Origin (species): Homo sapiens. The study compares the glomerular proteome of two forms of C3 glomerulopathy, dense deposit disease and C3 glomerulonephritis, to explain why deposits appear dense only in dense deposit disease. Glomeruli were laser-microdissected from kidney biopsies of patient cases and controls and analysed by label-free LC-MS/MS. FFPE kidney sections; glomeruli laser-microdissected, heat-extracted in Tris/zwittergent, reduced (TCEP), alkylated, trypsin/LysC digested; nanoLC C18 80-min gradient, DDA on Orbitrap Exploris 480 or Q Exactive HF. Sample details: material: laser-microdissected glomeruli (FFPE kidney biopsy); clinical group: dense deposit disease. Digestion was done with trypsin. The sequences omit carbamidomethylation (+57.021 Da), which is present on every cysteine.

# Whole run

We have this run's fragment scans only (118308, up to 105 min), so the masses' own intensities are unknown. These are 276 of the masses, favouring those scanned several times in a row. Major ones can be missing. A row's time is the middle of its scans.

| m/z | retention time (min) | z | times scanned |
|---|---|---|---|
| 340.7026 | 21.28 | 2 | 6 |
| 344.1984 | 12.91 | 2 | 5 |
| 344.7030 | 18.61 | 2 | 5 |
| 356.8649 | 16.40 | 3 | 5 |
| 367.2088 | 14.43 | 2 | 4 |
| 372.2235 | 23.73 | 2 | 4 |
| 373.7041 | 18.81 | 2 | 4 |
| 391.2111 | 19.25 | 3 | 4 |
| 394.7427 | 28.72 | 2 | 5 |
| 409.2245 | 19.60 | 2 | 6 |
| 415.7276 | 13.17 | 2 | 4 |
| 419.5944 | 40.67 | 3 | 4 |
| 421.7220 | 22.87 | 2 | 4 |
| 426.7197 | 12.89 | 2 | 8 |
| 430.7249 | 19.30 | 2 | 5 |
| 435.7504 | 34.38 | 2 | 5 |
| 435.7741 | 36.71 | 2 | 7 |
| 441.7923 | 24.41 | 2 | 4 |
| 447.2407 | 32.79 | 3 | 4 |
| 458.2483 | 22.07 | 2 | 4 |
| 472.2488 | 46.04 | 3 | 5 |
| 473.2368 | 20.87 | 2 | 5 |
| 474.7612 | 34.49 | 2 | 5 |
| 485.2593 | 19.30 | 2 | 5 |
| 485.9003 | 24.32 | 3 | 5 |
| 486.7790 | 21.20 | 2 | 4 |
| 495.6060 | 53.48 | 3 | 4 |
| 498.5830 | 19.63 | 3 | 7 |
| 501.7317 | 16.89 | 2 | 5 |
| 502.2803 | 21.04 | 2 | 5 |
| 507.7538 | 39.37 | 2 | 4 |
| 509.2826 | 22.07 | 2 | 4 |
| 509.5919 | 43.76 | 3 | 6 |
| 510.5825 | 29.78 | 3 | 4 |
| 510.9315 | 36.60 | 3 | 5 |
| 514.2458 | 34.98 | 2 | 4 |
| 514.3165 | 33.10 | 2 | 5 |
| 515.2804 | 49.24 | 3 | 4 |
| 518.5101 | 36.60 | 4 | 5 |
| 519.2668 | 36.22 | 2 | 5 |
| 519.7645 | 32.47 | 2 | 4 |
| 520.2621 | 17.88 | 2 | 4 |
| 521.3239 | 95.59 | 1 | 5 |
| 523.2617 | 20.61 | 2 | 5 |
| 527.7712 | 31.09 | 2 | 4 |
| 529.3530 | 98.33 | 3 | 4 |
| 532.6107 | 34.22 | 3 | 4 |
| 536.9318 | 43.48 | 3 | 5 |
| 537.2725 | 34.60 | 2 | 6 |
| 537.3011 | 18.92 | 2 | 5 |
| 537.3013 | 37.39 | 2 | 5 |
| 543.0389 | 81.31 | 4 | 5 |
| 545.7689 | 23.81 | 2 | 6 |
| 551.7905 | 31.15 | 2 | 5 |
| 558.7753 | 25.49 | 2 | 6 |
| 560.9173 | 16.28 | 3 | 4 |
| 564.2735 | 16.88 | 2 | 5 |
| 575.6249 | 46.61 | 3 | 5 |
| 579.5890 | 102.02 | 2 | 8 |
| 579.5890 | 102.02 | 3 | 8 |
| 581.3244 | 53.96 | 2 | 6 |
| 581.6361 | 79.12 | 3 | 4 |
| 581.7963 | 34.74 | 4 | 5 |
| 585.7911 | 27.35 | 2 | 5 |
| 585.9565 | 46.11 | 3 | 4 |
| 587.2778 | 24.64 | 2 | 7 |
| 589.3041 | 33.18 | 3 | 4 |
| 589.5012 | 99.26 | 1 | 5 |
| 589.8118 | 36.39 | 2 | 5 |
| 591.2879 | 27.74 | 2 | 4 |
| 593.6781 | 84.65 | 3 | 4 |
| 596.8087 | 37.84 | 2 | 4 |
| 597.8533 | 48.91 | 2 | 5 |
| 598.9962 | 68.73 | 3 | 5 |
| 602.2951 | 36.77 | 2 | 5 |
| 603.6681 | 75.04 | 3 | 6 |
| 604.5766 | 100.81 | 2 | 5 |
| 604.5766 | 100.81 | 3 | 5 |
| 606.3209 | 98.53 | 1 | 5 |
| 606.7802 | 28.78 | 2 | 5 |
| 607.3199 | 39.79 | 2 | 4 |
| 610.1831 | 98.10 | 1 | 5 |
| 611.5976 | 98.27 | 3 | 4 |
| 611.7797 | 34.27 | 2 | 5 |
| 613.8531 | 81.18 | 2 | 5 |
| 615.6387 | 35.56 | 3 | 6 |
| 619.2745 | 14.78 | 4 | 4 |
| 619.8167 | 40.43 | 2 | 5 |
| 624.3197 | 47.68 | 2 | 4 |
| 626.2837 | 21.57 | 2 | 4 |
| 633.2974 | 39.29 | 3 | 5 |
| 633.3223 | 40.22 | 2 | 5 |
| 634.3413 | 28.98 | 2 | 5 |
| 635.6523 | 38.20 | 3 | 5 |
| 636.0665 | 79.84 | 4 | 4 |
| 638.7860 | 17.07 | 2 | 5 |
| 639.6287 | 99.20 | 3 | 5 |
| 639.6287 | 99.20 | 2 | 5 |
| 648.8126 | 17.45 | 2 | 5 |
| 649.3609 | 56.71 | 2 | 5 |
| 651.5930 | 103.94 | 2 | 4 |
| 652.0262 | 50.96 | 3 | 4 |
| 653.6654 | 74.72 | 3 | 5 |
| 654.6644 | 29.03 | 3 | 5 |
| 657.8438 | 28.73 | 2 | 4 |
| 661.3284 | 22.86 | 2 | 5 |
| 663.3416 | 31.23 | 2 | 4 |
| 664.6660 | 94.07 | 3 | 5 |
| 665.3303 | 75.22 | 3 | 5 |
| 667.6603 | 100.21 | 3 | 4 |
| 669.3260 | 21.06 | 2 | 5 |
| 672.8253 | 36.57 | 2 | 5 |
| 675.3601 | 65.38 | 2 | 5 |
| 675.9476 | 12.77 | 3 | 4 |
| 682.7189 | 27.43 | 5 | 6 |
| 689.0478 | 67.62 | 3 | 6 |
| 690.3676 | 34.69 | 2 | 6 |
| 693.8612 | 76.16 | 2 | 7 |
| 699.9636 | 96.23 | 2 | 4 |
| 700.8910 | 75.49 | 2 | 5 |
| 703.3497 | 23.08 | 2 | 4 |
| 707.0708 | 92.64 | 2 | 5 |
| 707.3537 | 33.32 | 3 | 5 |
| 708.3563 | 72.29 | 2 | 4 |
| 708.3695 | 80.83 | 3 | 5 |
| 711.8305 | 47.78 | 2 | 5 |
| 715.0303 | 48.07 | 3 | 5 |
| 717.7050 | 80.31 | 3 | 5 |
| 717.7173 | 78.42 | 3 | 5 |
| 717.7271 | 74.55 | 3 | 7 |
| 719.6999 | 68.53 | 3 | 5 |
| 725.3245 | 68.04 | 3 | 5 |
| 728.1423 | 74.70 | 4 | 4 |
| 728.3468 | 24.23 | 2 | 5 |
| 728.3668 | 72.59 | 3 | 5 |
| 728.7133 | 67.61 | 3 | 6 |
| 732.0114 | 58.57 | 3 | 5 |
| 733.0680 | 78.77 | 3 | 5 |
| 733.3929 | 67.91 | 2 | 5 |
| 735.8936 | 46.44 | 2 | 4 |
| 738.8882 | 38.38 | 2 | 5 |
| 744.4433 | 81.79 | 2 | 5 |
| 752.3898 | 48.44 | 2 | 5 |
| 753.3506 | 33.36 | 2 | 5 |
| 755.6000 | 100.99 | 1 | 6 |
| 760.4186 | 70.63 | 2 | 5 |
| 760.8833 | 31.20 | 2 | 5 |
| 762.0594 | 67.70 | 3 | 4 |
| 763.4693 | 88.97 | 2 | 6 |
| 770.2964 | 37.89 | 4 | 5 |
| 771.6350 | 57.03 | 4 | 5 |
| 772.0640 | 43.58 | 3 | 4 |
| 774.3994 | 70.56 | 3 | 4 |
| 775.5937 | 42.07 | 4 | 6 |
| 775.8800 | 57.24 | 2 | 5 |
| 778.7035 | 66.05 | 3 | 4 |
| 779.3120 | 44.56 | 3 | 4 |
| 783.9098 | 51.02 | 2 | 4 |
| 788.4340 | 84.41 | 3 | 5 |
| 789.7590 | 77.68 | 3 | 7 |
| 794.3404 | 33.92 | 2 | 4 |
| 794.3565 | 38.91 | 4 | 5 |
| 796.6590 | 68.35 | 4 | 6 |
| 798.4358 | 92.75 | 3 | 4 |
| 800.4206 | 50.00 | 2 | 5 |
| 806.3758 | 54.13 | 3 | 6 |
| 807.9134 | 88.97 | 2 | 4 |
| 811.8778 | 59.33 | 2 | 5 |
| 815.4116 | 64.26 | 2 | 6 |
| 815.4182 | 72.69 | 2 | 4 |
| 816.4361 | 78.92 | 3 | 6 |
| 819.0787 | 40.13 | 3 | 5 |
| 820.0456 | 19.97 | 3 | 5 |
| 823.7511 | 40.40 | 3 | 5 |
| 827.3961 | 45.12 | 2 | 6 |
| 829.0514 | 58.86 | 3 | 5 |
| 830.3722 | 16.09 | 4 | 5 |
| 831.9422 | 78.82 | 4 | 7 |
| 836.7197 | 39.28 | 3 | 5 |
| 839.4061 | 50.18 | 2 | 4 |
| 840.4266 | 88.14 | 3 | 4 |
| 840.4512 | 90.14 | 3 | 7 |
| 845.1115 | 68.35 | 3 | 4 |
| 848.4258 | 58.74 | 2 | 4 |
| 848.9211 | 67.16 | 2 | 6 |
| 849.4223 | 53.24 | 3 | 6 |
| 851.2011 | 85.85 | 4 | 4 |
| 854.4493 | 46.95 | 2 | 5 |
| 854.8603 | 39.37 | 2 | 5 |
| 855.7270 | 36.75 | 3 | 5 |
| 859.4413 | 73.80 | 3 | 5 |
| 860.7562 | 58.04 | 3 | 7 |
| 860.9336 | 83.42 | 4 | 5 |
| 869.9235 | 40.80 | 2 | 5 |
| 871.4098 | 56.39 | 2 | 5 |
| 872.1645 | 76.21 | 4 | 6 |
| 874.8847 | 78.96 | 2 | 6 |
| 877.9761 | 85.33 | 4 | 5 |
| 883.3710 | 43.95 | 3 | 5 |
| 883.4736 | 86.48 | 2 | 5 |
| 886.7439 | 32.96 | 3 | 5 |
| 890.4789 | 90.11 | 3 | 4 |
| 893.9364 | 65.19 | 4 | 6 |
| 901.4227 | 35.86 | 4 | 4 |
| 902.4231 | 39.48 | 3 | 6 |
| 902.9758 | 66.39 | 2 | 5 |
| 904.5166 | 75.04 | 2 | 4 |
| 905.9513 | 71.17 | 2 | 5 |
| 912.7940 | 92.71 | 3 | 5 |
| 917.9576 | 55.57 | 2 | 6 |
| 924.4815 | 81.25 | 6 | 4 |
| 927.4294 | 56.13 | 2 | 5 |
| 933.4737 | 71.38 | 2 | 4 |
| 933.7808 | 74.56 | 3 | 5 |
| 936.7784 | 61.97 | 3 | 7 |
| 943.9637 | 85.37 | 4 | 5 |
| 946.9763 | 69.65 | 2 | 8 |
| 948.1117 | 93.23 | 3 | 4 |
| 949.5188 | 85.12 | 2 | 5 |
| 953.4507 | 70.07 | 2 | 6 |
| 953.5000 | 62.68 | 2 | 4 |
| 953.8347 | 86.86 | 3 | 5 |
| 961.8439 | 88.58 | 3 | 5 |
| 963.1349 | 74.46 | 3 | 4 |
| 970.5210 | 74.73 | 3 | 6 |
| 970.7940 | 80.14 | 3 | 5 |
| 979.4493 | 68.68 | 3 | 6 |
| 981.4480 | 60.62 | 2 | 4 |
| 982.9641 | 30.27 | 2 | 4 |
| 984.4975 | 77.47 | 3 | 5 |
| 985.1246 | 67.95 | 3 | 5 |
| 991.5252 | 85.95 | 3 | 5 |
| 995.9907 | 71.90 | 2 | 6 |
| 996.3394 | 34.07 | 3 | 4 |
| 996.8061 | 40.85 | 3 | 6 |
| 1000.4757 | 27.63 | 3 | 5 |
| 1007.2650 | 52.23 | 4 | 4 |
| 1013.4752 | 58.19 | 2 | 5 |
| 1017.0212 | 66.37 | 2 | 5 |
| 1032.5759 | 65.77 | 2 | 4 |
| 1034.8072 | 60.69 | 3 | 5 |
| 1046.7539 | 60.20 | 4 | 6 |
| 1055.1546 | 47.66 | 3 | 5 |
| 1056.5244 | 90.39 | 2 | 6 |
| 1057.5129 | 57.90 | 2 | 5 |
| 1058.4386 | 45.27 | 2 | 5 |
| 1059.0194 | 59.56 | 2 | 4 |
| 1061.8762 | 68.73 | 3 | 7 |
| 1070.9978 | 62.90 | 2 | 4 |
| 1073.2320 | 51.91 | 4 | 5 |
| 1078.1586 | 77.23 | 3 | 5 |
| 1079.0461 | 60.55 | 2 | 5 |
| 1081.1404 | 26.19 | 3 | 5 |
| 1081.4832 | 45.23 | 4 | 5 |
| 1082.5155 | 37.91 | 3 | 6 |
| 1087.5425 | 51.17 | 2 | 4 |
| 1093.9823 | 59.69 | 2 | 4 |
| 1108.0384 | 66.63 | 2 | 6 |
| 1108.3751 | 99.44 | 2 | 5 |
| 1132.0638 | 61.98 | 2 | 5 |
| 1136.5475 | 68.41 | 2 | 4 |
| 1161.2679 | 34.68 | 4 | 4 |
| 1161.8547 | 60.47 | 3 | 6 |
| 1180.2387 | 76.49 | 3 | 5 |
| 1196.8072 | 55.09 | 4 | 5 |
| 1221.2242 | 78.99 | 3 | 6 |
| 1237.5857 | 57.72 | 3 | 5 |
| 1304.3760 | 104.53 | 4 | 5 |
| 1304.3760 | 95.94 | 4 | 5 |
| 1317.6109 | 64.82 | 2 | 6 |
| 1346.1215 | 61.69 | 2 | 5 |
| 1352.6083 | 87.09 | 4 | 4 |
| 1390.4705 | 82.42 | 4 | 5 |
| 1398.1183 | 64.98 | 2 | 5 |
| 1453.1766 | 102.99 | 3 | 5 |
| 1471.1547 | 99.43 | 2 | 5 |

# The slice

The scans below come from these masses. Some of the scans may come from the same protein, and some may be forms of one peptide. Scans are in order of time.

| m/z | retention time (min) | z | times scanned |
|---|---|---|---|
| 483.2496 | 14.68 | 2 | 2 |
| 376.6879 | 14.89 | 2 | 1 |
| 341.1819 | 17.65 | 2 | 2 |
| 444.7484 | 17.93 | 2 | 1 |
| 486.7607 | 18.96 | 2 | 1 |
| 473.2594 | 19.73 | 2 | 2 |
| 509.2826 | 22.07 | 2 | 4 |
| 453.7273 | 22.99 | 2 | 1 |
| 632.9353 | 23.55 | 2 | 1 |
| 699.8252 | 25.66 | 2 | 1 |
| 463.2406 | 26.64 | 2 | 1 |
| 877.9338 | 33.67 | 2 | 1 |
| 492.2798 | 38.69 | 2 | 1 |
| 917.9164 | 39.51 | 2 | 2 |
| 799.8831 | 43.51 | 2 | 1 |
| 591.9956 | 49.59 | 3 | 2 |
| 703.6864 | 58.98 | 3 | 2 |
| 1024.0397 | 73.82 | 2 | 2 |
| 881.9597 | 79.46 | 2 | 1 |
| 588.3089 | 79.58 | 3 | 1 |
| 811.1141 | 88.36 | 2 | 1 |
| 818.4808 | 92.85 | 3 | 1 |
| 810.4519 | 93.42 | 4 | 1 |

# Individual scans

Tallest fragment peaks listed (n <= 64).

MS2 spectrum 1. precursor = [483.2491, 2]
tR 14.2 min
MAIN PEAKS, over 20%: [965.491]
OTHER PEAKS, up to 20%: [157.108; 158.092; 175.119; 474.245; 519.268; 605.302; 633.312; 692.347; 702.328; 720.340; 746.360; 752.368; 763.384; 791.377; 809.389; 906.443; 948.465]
Hits:
- RGFSANSAR	99%
Source protein: Keratin, type II cytoskeletal 6A (KRT6A, P02538) (or a close relative), a common contaminant
Fragment matches: 175.119 is y1 +R | 605.302 is y6 | 752.368 is y7 +F | 809.389 is y8 +G | 519.268 is b5 | 633.312 is b6 +N | 720.340 is b7 +S | 791.377 is b8 +A | 157.108 is y1-H2O | 158.092 is y1-NH3 | 702.328 is b7-H2O | 692.347 is a7 | 763.384 is a8 | 474.245 is p-H2O^2 | 965.491 is p

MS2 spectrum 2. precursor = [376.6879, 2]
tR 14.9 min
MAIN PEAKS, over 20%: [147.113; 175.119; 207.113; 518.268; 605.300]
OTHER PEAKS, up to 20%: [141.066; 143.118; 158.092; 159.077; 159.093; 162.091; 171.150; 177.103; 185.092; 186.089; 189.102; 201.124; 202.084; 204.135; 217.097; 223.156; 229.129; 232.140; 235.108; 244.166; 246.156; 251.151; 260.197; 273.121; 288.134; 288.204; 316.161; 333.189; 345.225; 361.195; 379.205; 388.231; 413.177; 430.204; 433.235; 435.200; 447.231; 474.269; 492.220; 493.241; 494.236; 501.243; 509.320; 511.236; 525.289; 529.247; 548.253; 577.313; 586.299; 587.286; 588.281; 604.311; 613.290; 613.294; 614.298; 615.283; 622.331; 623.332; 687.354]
Hits:
- FSANSAR	99%
Source protein: Keratin, type II cytoskeletal 6A (KRT6A, P02538) (or a close relative), a common contaminant
Fragment matches: 175.119 is y1 +R | 246.156 is y2 +A | 333.189 is y3 +S | 447.231 is y4 +N | 518.268 is y5 +A | 605.300 is y6 +S | 235.108 is b2 +FS | 158.092 is y1-NH3 | 229.129 is y2-NH3 | 316.161 is y3-NH3 | 430.204 is y4-NH3 | 501.243 is y5-NH3 | 587.286 is y6-H2O | 217.097 is b2-H2O | 288.134 is b3-H2O | 207.113 is a2 | 141.066 is SA-H2O internal | 159.077 is SA internal | 186.089 is AN internal | 202.084 is NS internal | 273.121 is SAN internal

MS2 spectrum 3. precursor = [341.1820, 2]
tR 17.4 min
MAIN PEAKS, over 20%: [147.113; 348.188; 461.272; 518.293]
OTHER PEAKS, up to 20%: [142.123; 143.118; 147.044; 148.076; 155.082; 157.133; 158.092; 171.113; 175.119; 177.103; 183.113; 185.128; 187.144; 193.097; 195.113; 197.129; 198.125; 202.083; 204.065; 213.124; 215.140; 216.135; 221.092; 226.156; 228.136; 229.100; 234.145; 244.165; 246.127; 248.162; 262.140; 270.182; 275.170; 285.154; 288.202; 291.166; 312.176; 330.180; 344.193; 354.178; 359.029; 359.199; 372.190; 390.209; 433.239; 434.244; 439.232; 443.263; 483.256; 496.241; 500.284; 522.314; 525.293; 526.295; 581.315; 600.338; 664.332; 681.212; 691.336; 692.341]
Hits:
- YGLGGSK	99%
Source protein: Keratin, type II cytoskeletal 6A (KRT6A, P02538) (or a close relative), a common contaminant
Fragment matches: 147.113 is y1 +K | 234.145 is y2 +S | 291.166 is y3 +G | 348.188 is y4 +G | 461.272 is y5 +L | 518.293 is y6 +G | 221.092 is b2 +YG | 216.135 is y2-H2O | 330.180 is y4-H2O | 443.263 is y5-H2O | 500.284 is y6-H2O | 193.097 is a2 | 143.118 is GL-CO internal | 171.113 is GL internal | 202.083 is GGS internal | 228.136 is GLG internal | 285.154 is GLGG internal

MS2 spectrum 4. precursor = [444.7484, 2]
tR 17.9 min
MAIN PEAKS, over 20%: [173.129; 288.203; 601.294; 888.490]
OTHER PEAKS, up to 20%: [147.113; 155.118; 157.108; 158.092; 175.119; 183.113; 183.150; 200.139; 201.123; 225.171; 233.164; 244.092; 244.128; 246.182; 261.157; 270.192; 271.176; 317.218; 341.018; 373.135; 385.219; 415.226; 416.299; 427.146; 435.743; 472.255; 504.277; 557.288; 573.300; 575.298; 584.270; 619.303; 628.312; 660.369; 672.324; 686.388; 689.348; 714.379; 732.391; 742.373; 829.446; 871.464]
Hits:
- RLDSELR	99%
Source protein: Keratin, type II cytoskeletal 6A (KRT6A, P02538) (or a close relative), a common contaminant
Fragment matches: 175.119 is y1 +R | 288.203 is y2 +L | 504.277 is y4 +SE | 619.303 is y5 +D | 732.391 is y6 +L | 270.192 is b2 +RL | 385.219 is b3 +D | 472.255 is b4 +S | 601.294 is b5 +E | 714.379 is b6 +L | 157.108 is y1-H2O | 158.092 is y1-NH3 | 271.176 is y2-NH3 | 244.128 is y4-NH3^2 | 584.270 is b5-NH3 | 573.300 is a5 | 686.388 is a6 | 435.743 is p-H2O^2 | 888.490 is p

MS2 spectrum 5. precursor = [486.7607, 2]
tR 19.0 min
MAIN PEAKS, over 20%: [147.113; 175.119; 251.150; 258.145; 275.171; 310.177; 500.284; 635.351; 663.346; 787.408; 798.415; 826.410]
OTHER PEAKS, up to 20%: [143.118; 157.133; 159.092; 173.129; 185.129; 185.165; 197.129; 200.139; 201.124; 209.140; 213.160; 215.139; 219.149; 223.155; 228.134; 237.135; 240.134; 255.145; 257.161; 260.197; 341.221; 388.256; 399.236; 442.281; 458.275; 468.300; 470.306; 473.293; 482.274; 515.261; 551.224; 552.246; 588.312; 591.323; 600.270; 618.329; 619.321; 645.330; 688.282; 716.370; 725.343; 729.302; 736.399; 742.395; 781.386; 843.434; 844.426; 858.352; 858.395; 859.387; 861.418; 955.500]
Hits:
- RLETYYK	95%
Source protein: Adenylate kinase isoenzyme 1 (AK1, P00568)
Fragment matches: 147.113 is y1 +K | 310.177 is y2 +Y | 399.236 is b3 +RLE | 500.284 is b4 +T | 663.346 is b5 +Y | 826.410 is b6 +Y | 482.274 is b4-H2O | 635.351 is a5 | 798.415 is a6

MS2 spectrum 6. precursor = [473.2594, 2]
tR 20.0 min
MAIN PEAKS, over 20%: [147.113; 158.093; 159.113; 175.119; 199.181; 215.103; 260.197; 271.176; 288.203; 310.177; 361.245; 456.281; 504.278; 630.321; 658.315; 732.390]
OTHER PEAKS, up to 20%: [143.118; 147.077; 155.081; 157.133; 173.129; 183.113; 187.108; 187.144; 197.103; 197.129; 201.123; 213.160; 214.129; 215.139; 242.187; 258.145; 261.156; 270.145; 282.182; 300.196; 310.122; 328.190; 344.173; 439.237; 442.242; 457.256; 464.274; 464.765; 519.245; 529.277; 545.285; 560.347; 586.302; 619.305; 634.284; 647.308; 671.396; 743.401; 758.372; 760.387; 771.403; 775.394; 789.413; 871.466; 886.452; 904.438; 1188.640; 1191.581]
Compared with scan 4, this peptide measures about 57.02 Da heavier. Recurring here: scan 4's y1, y2, y4, y5 and y6. Shifted by that mass: that scan's b3 to 442.242 (b4 here), b4 to 529.277 (b5 here), b5 to 658.315 (b6 here), b6 to 771.403 (b7 here).
Hits:
- GRLDSELR	99%
Source protein: Keratin, type II cytoskeletal 6A (KRT6A, P02538) (or a close relative), a common contaminant
Fragment matches: 175.119 is y1 +R | 288.203 is y2 +L | 504.278 is y4 +SE | 619.305 is y5 +D | 732.390 is y6 +L | 214.129 is b2 +GR | 442.242 is b4 +LD | 529.277 is b5 +S | 658.315 is b6 +E | 771.403 is b7 +L | 158.093 is y1-NH3 | 271.176 is y2-NH3 | 871.466 is y7-NH3 | 197.103 is b2-NH3 | 630.321 is a6 | 743.401 is a7

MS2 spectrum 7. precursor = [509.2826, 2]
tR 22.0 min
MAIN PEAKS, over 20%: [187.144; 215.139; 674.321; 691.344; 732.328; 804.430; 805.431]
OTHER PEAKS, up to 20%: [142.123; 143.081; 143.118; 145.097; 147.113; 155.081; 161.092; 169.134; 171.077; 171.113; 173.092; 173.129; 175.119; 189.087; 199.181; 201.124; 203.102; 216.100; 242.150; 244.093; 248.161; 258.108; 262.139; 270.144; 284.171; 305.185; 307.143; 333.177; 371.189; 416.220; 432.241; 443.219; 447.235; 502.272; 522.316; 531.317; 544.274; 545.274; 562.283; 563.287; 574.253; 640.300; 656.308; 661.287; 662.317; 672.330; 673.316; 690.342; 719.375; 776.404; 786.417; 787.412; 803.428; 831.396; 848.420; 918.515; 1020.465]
Hits:
- TLLQEQGTK	99%
Source protein: Keratin, type II cytoskeletal 6A (KRT6A, P02538) (or a close relative), a common contaminant
Fragment matches: 147.113 is y1 +K | 248.161 is y2 +T | 305.185 is y3 +G | 562.283 is y5 +EQ | 690.342 is y6 +Q | 803.428 is y7 +L | 215.139 is b2 +TL | 544.274 is y5-H2O | 672.330 is y6-H2O | 673.316 is y6-NH3 | 187.144 is a2

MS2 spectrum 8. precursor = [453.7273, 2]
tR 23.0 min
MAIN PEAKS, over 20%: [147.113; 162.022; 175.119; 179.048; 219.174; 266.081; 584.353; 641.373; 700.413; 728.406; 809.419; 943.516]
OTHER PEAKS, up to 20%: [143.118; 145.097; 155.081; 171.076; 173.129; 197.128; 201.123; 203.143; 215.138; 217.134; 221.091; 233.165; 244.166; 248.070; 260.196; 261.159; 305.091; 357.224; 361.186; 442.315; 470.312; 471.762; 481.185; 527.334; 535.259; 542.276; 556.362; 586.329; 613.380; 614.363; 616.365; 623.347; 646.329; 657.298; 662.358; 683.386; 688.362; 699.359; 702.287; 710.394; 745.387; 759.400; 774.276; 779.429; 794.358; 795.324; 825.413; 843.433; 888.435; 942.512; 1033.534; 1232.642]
Hits:
- RISIGGGSC	99%
Source protein: Keratin, type II cytoskeletal 6A (KRT6A, P02538) (or a close relative), a common contaminant
Fragment matches: 179.048 is y1 +C | 266.081 is y2 +S | 357.224 is b3 +RIS | 470.312 is b4 +I | 527.334 is b5 +G | 584.353 is b6 +G | 641.373 is b7 +G | 728.406 is b8 +S | 248.070 is y2-H2O | 305.091 is y3-H2O | 710.394 is b8-H2O | 442.315 is a4 | 613.380 is a7 | 700.413 is a8

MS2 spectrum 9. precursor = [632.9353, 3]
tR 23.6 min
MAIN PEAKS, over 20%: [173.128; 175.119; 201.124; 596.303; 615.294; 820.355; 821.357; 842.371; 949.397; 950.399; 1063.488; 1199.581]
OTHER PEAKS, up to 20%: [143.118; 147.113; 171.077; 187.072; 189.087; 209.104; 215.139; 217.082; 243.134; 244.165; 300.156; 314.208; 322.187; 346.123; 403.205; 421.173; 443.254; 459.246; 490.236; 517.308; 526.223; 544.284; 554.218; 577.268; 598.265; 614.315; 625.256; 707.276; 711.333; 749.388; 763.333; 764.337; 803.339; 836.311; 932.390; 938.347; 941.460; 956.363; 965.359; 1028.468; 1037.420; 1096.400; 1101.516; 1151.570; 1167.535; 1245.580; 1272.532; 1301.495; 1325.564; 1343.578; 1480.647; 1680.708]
Hits:
- SEEAHAEDSVMDHHFR	99%
Source protein: SERPINE1 mRNA-binding protein 1 (SERBP1, Q8NC51)
Fragment matches: 175.119 is y1 +R | 322.187 is y2 +F | 459.246 is y3 +H | 596.303 is y4 +H | 711.333 is y5 +D | 842.371 is y6 +M | 1028.468 is y8 +SV | 1272.532 is y10 +ED | 1343.578 is y11 +A | 1480.647 is y12 +H | 1680.708 is y14 +EA | 217.082 is b2 +SE | 346.123 is b3 +E | 554.218 is b5 +AH | 625.256 is b6 +A | 956.363 is b9 +EDS | 1301.495 is b12 +VMD | 1325.564 is y11-H2O | 938.347 is b9-H2O | 1037.420 is b10-H2O | 189.087 is a2 | 526.223 is a5
Likely co-fragmented peptide: SLLEGEGSSGGGGR (2+), giving 201.124 is b2 | 314.208 is b3 | 403.205 is y5 | 490.236 is y6 | 577.268 is y7 | 763.333 is y9 | 820.355 is y10 | 949.397 is y11

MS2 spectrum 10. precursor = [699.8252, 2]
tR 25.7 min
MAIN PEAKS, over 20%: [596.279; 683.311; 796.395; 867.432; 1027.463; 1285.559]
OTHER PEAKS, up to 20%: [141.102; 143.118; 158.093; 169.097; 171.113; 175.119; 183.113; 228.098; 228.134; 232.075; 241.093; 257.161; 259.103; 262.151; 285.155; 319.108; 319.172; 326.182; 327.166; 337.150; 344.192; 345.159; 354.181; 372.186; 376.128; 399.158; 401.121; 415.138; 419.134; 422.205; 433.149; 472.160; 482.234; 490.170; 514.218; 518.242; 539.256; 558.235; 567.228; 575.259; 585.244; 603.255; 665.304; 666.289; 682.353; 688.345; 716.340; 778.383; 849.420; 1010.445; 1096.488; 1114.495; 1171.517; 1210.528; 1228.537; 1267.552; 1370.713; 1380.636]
Hits:
- IGGGSCAISGGYGSR	99%
Source protein: Keratin, type II cytoskeletal 6A (KRT6A, P02538) (or a close relative), a common contaminant
Fragment matches: 175.119 is y1 +R | 262.151 is y2 +S | 319.172 is y3 +G | 482.234 is y4 +Y | 539.256 is y5 +G | 596.279 is y6 +G | 683.311 is y7 +S | 796.395 is y8 +I | 867.432 is y9 +A | 1027.463 is y10 +C | 1114.495 is y11 +S | 1171.517 is y12 +G | 1228.537 is y13 +G | 1285.559 is y14 +G | 171.113 is b2 +IG | 228.134 is b3 +G | 285.155 is b4 +G | 372.186 is b5 +S | 603.255 is b7 +CA | 716.340 is b8 +I | 158.093 is y1-NH3 | 665.304 is y7-H2O | 666.289 is y7-NH3 | 778.383 is y8-H2O | 849.420 is y9-H2O | 1010.445 is y10-NH3 | 1096.488 is y11-H2O | 1210.528 is y13-H2O | 1267.552 is y14-H2O | 354.181 is b5-H2O | 585.244 is b7-H2O | 143.118 is a2 | 257.161 is a4 | 344.192 is a5 | 575.259 is a7 | 688.345 is a8 | 232.075 is CA internal | 259.103 is GGGS internal | 319.108 is SCA internal | 345.159 is CAI internal | 376.128 is GSCA internal

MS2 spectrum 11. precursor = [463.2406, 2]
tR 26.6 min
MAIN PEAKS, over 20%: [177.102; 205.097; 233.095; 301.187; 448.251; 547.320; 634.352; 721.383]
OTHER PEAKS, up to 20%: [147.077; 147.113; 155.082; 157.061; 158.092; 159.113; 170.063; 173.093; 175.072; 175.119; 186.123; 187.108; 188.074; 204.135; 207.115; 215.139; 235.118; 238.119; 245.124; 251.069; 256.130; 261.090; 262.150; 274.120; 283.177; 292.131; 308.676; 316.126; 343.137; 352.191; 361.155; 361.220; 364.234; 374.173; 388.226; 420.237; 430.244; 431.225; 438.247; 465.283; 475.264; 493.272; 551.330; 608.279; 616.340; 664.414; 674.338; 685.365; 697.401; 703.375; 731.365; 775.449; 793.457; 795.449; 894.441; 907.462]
Hits:
- GFSSVSVSR	99%
Source protein: Keratin, type II cytoskeletal 6A (KRT6A, P02538) (or a close relative), a common contaminant
Fragment matches: 175.119 is y1 +R | 262.150 is y2 +S | 361.220 is y3 +V | 448.251 is y4 +S | 547.320 is y5 +V | 634.352 is y6 +S | 721.383 is y7 +S | 205.097 is b2 +GF | 292.131 is b3 +S | 158.092 is y1-NH3 | 245.124 is y2-NH3 | 430.244 is y4-H2O | 431.225 is y4-NH3 | 616.340 is y6-H2O | 308.676 is y6-H2O^2 | 703.375 is y7-H2O | 352.191 is y7-H2O^2 | 274.120 is b3-H2O | 177.102 is a2 | 147.077 is SS-CO internal | 157.061 is SS-H2O internal | 159.113 is SV-CO internal | 175.072 is SS internal | 187.108 is SV internal

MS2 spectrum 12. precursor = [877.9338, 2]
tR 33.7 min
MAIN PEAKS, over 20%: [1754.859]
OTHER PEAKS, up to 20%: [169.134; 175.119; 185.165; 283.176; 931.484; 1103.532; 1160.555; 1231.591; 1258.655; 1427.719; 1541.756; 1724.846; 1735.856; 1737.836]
Hits:
- RISIGGGSCAISGGYGSR	60%
Source protein: Keratin, type II cytoskeletal 6A (KRT6A, P02538) (or a close relative), a common contaminant, if the peptide is right
Fragment matches: 175.119 is y1 +R | 1754.859 is p

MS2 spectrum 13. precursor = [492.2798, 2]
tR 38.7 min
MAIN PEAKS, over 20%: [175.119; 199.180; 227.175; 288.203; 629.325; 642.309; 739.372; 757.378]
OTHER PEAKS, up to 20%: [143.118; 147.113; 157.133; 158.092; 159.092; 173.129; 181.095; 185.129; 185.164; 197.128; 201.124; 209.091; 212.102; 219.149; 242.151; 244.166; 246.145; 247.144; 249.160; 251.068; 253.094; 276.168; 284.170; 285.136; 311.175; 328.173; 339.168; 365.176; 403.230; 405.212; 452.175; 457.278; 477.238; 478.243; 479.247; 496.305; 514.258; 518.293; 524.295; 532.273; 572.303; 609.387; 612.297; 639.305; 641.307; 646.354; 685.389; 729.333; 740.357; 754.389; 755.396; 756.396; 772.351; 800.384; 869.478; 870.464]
Hits:
- LLQPEDLR	50%
- LIQPEDLR	50%
Source protein: Carbohydrate sulfotransferase 13 (CHST13, Q8NET6) (or a close relative)
Fragment matches (best match): 175.119 is y1 +R | 288.203 is y2 +L | 403.230 is y3 +D | 532.273 is y4 +E | 629.325 is y5 +P | 757.378 is y6 +Q | 870.464 is y7 +L | 227.175 is b2 +LL | 158.092 is y1-NH3 | 514.258 is y4-H2O | 612.297 is y5-NH3 | 739.372 is y6-H2O | 740.357 is y6-NH3 | 199.180 is a2 | 242.151 is LQ internal

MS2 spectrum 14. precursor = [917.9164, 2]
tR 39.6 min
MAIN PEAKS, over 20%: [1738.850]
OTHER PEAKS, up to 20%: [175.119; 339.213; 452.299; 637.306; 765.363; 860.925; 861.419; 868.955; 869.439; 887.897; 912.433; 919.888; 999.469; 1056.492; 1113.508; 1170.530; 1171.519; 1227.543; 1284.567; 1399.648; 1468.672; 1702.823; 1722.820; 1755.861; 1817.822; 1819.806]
Hits:
- RIS(ph)IGGGSCAISGGYGSR	55%
Source protein: Keratin, type II cytoskeletal 6A (KRT6A, P02538) (or a close relative), a common contaminant, if the peptide is right
Fragment matches: 175.119 is y1 +R | 1171.519 is y12 | 339.213 is b3-H3PO4 | 452.299 is b4-H3PO4

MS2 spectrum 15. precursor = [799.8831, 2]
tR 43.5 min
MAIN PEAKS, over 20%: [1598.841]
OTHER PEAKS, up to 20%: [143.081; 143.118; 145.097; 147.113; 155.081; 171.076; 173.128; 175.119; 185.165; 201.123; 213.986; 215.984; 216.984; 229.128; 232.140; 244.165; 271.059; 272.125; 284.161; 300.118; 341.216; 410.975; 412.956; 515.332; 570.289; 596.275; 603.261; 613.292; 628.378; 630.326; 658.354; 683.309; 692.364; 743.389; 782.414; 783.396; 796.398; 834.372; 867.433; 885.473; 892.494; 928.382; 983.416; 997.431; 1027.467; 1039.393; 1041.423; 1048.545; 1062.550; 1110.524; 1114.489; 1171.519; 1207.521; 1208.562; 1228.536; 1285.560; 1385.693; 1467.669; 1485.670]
Relative to scan 10, this peptide measures about 200.12 Da heavier. The peaks in common include that scan's y7, y8, y9, y10, y11, y12, y13 and y14.
Hits:
- ISIGGGSCAISGGYGSR	99%
Source protein: Keratin, type II cytoskeletal 6A (KRT6A, P02538) (or a close relative), a common contaminant
Fragment matches: 175.119 is y1 +R | 596.275 is y6 | 683.309 is y7 +S | 796.398 is y8 +I | 867.433 is y9 +A | 1027.467 is y10 +C | 1114.489 is y11 +S | 1171.519 is y12 +G | 1228.536 is y13 +G | 1285.560 is y14 +G | 1485.670 is y16 +SI | 201.123 is b2 +IS | 1467.669 is y16-H2O | 173.128 is a2

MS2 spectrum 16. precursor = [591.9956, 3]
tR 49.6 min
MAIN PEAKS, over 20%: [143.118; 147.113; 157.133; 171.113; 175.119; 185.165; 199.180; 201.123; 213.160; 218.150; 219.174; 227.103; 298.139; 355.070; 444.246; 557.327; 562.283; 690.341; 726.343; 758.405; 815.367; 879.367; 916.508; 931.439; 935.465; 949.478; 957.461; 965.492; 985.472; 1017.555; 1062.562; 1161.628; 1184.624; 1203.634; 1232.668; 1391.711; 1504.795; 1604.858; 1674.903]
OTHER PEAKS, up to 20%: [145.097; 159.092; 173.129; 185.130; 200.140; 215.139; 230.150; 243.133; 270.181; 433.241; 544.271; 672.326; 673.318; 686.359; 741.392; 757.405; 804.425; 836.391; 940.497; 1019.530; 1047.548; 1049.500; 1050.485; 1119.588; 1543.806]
Relative to scan 7, the neutral mass is about 756.41 Da heavier. The peaks in common include that scan's y1, y5 and y6.
Hits:
- VLETKWTLLQEQGTK	99%
Source protein: Keratin, type II cytoskeletal 6A (KRT6A, P02538) (or a close relative), a common contaminant
Fragment matches: 147.113 is y1 +K | 433.241 is y4 +QGT | 562.283 is y5 +E | 690.341 is y6 +Q | 916.508 is y8 +LL | 1017.555 is y9 +T | 1203.634 is y10 +W | 1674.903 is y14 | 213.160 is b2 +VL | 230.150 is y2-H2O | 544.271 is y5-H2O | 672.326 is y6-H2O | 673.318 is y6-NH3 | 1543.806 is y13-H2O | 185.165 is a2 | 159.092 is imm. W

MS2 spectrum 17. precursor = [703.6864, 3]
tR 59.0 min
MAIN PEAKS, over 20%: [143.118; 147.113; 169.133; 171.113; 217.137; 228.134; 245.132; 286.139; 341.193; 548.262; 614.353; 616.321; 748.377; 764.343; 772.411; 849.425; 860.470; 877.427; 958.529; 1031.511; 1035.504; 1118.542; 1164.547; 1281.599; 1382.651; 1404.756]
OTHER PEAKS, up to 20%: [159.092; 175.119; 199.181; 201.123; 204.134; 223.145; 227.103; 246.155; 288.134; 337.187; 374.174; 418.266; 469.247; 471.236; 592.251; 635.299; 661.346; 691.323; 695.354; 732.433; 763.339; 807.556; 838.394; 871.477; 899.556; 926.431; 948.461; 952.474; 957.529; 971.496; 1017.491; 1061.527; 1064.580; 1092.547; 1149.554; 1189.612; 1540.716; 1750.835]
Hits:
- AVGIDLGTTYSCVGVFQHGK	99%
Source protein: Heat shock cognate 71 kDa protein (HSPA8, P11142)
Fragment matches: 147.113 is y1 +K | 204.134 is y2 +G | 341.193 is y3 +H | 469.247 is y4 +Q | 616.321 is y5 +F | 772.411 is y7 +GV | 871.477 is y8 +V | 1031.511 is y9 +C | 1118.542 is y10 +S | 1281.599 is y11 +Y | 1382.651 is y12 +T | 1540.716 is y14 +GT | 171.113 is b2 +AV | 228.134 is b3 +G | 1750.835 is b17-H2O | 143.118 is a2 | 286.139 is GID internal

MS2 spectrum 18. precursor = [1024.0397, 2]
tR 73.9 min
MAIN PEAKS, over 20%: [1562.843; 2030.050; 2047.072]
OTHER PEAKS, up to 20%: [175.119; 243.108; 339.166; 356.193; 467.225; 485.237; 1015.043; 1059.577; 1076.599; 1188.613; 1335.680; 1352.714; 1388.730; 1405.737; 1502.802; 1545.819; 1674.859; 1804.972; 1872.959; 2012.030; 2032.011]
Hits:
- QNLEPLFEQYINNLRR	90%
Source protein: Keratin, type II cytoskeletal 6A (KRT6A, P02538) (or a close relative), a common contaminant
Fragment matches: 175.119 is y1 +R | 1076.599 is y8 | 1352.714 is y10 +FE | 1562.843 is y12 +PL | 1804.972 is y14 +LE | 243.108 is b2 +QN | 356.193 is b3 +L | 485.237 is b4 +E | 1872.959 is b15 | 1059.577 is y8-NH3 | 1188.613 is y9-NH3 | 1335.680 is y10-NH3 | 1545.819 is y12-NH3 | 1674.859 is y13-NH3 | 339.166 is b3-NH3 | 467.225 is b4-H2O | 1015.043 is p-H2O^2 | 2047.072 is p

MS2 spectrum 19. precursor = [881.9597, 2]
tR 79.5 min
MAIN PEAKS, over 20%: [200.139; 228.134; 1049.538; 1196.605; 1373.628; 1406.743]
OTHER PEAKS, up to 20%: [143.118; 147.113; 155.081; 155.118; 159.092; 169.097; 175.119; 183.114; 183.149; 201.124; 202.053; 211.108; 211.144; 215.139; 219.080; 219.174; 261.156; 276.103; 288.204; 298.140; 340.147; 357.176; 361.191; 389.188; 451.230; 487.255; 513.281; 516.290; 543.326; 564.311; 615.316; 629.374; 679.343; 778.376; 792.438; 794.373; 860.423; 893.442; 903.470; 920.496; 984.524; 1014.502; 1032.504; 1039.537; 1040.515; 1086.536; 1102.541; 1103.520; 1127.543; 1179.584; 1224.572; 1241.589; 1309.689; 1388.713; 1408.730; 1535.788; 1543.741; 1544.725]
Hits:
- NLEPLFEQYINNLR	99%
Source protein: Keratin, type II cytoskeletal 6A (KRT6A, P02538) (or a close relative), a common contaminant
Fragment matches: 175.119 is y1 +R | 288.204 is y2 +L | 516.290 is y4 +NN | 629.374 is y5 +I | 792.438 is y6 +Y | 920.496 is y7 +Q | 1049.538 is y8 +E | 1196.605 is y9 +F | 1309.689 is y10 +L | 1406.743 is y11 +P | 1535.788 is y12 +E | 228.134 is b2 +NL | 357.176 is b3 +E | 903.470 is y7-NH3 | 1032.504 is y8-NH3 | 1179.584 is y9-NH3 | 211.108 is b2-NH3 | 340.147 is b3-NH3 | 200.139 is a2 | 183.149 is PL-CO internal | 211.144 is PL internal | 487.255 is EPLF internal | 615.316 is PLFEQ internal | 778.376 is PLFEQY internal

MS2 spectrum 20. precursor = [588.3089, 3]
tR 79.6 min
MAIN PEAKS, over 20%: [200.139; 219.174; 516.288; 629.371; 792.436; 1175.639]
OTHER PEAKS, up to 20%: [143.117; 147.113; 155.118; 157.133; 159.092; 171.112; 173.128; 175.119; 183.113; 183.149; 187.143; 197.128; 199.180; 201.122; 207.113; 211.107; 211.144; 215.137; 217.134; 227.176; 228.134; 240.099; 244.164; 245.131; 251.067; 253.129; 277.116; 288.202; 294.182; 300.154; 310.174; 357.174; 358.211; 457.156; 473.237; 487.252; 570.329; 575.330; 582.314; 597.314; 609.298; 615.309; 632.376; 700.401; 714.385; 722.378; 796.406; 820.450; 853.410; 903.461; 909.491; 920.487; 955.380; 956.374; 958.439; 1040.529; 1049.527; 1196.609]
Same neutral mass as scan 19, at another charge and at about the same time. Shared peaks include scan 19's y1, y2, y4, y5, y6, y7, y8 and y9.
Hits:
- NLEPLFEQYINNLR	99%
Source protein: Keratin, type II cytoskeletal 6A (KRT6A, P02538) (or a close relative), a common contaminant
Fragment matches: 175.119 is y1 +R | 288.202 is y2 +L | 516.288 is y4 +NN | 629.371 is y5 +I | 792.436 is y6 +Y | 920.487 is y7 +Q | 1049.527 is y8 +E | 1196.609 is y9 +F | 228.134 is b2 +NL | 357.174 is b3 +E | 714.385 is b6 +PLF | 903.461 is y7-NH3 | 211.107 is b2-NH3 | 200.139 is a2 | 582.314 is p-H2O^3 | 358.211 is PLF internal | 487.252 is EPLF internal | 615.309 is PLFEQ internal

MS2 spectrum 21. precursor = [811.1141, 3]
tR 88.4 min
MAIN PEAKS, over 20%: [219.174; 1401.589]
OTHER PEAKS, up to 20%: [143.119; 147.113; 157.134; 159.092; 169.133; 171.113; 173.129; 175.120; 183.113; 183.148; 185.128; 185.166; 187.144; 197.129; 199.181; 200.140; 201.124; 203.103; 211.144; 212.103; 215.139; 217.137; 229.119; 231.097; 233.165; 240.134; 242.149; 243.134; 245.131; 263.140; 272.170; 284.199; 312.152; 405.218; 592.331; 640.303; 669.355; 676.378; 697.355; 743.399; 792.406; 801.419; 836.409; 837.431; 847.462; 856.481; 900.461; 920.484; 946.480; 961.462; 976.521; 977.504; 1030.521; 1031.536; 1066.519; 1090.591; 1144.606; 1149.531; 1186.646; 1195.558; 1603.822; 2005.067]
Hits:
- LSEIM(ox)EKGQLVPLETVLDMLR via the M+1 peak	50%
- TLKAHGFEEIRATFLQTDLLK	10%
Source protein: Adenylate kinase isoenzyme 1 (AK1, P00568), if the peptide is right
Fragment matches (best match): 175.120 is y1 +R | 847.462 is y7 | 976.521 is y8 +E | 1186.646 is y10 +PL | 856.481 is y15^2 | 201.124 is b2 +LS | 792.406 is b14^2 | 183.113 is b2-H2O | 312.152 is b3-H2O | 173.129 is a2

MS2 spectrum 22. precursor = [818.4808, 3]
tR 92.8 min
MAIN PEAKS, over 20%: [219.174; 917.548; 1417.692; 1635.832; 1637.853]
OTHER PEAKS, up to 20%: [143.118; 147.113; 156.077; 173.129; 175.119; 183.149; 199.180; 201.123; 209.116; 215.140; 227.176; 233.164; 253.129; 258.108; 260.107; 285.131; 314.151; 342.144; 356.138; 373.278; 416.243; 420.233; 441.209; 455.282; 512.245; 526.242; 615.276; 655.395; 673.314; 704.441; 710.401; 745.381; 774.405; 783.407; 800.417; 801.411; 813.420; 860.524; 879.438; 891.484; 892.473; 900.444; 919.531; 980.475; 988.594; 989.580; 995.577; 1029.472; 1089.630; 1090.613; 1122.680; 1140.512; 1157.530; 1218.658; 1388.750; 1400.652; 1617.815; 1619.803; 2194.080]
Hits:
- LLLDVTPLSLGIETAGGVMTVLIK	99%
Source protein: Heat shock cognate 71 kDa protein (HSPA8, P11142)
Fragment matches: 147.113 is y1 +K | 373.278 is y3 +LI | 704.441 is y6 +MTV | 860.524 is y8 +GV | 917.548 is y9 +G | 988.594 is y10 +A | 1089.630 is y11 +T | 1218.658 is y12 +E | 227.176 is b2 +LL | 455.282 is b4 +LD | 655.395 is b6 +VT | 1122.680 is b11 | 199.180 is a2

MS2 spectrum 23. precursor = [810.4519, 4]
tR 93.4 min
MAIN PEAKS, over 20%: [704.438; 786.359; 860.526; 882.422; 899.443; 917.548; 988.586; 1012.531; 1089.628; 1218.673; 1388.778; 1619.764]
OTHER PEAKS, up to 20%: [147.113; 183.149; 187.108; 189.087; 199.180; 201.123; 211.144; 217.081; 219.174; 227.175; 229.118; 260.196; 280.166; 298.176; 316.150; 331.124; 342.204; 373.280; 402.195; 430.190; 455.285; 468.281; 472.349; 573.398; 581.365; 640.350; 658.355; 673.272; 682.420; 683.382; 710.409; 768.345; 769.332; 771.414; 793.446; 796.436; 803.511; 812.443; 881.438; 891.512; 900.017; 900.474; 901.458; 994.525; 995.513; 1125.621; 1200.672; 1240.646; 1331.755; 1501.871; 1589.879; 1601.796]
Compared with scan 22, the neutral mass is about 785.36 Da heavier. Recurring here: scan 22's y1, y3, y6, y8, y9, y10, y11 and y12. Moved by the same mass: scan 22's b2 to 1012.531 (b9 here), b4 to 1240.646 (b11 here).
Hits:
- SENVQDLLLLDVTPLSLGIETAGGVMTVLIK	99%
Source protein: Heat shock cognate 71 kDa protein (HSPA8, P11142)
Fragment matches: 147.113 is y1 +K | 260.196 is y2 +I | 373.280 is y3 +L | 472.349 is y4 +V | 573.398 is y5 +T | 704.438 is y6 +M | 803.511 is y7 +V | 860.526 is y8 +G | 917.548 is y9 +G | 988.586 is y10 +A | 1089.628 is y11 +T | 1218.673 is y12 +E | 1331.755 is y13 +I | 1388.778 is y14 +G | 1501.871 is y15 +L | 900.017 is y18^2 +PLS | 217.081 is b2 +SE | 331.124 is b3 +N | 430.190 is b4 +V | 673.272 is b6 +QD | 786.359 is b7 +L | 899.443 is b8 +L | 1012.531 is b9 +L | 1125.621 is b10 +L | 1240.646 is b11 +D | 1200.672 is y12-H2O | 891.512 is y18-NH3^2 | 768.345 is b7-H2O | 769.332 is b7-NH3 | 881.438 is b8-H2O | 882.422 is b8-NH3 | 994.525 is b9-H2O | 995.513 is b9-NH3 | 189.087 is a2 | 402.195 is a4 | 183.149 is PL-CO internal | 199.180 is LL-CO internal | 201.123 is VT internal | 211.144 is PL internal | 227.175 is LL internal | 229.118 is DL internal | 280.166 is VTP-H2O internal | 298.176 is VTP internal | 316.150 is DVT internal | 342.204 is DLL internal | 455.285 is DLLL internal | 468.281 is PLSLG internal | 581.365 is PLSLGI internal

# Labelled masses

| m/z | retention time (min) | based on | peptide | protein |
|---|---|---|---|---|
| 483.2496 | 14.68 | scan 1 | RGFSANSAR | KRT6A (or a close relative), a contaminant |
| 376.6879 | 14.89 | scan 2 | FSANSAR | KRT6A (or a close relative), a contaminant |
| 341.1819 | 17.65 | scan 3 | YGLGGSK | KRT6A (or a close relative), a contaminant |
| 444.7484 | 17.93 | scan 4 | RLDSELR | KRT6A (or a close relative), a contaminant |
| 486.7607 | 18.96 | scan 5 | RLETYYK | AK1 |
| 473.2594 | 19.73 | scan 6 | GRLDSELR | KRT6A (or a close relative), a contaminant |
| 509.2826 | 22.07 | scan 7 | TLLQEQGTK | KRT6A (or a close relative), a contaminant |
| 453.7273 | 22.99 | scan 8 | RISIGGGSC | KRT6A (or a close relative), a contaminant |
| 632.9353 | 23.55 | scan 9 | SEEAHAEDSVMDHHFR | SERBP1 |
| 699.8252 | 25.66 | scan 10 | IGGGSCAISGGYGSR | KRT6A (or a close relative), a contaminant |
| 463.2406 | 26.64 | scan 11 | GFSSVSVSR | KRT6A (or a close relative), a contaminant |
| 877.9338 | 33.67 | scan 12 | RISIGGGSCAISGGYGSR (uncertain) | KRT6A (or a close relative), a contaminant, if the peptide is right |
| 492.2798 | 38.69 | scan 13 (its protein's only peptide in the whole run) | LLQPEDLR (I or L uncertain) | CHST13 (or a close relative) (rests on one peptide) |
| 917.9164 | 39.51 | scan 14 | RIS(ph)IGGGSCAISGGYGSR (uncertain) | KRT6A (or a close relative), a contaminant, if the peptide is right |
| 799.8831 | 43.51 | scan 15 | ISIGGGSCAISGGYGSR | KRT6A (or a close relative), a contaminant |
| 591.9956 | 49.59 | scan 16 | VLETKWTLLQEQGTK | KRT6A (or a close relative), a contaminant |
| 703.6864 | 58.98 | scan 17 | AVGIDLGTTYSCVGVFQHGK | HSPA8 |
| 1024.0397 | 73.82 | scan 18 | QNLEPLFEQYINNLRR | KRT6A (or a close relative), a contaminant |
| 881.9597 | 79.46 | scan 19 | NLEPLFEQYINNLR | KRT6A (or a close relative), a contaminant |
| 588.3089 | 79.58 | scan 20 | NLEPLFEQYINNLR | KRT6A (or a close relative), a contaminant |
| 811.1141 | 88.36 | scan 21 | LSEIM(ox)EKGQLVPLETVLDMLR via the M+1 peak (only a guess) | AK1, if the peptide is right |
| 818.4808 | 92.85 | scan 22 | LLLDVTPLSLGIETAGGVMTVLIK | HSPA8 |
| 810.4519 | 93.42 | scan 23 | SENVQDLLLLDVTPLSLGIETAGGVMTVLIK | HSPA8 |

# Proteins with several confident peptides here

- Scans 1, 2, 3, 4, 6, 7, 8, 10, 11, 15, 16, 18, 19 and 20: 13 peptides of Keratin, type II cytoskeletal 6A (KRT6A, P02538), a common contaminant. These scans cover residues 16-24, 32-40, 62-86, 190-204, 208-223 and 233-240 of its 564 residues. 11 of the peptides could also come from a close relative. Scans 12 and 14 may belong here too.
- Scans 17, 22 and 23: 3 peptides of Heat shock cognate 71 kDa protein (HSPA8, P11142). These scans cover residues 6-25 and 385-415 of its 646 residues.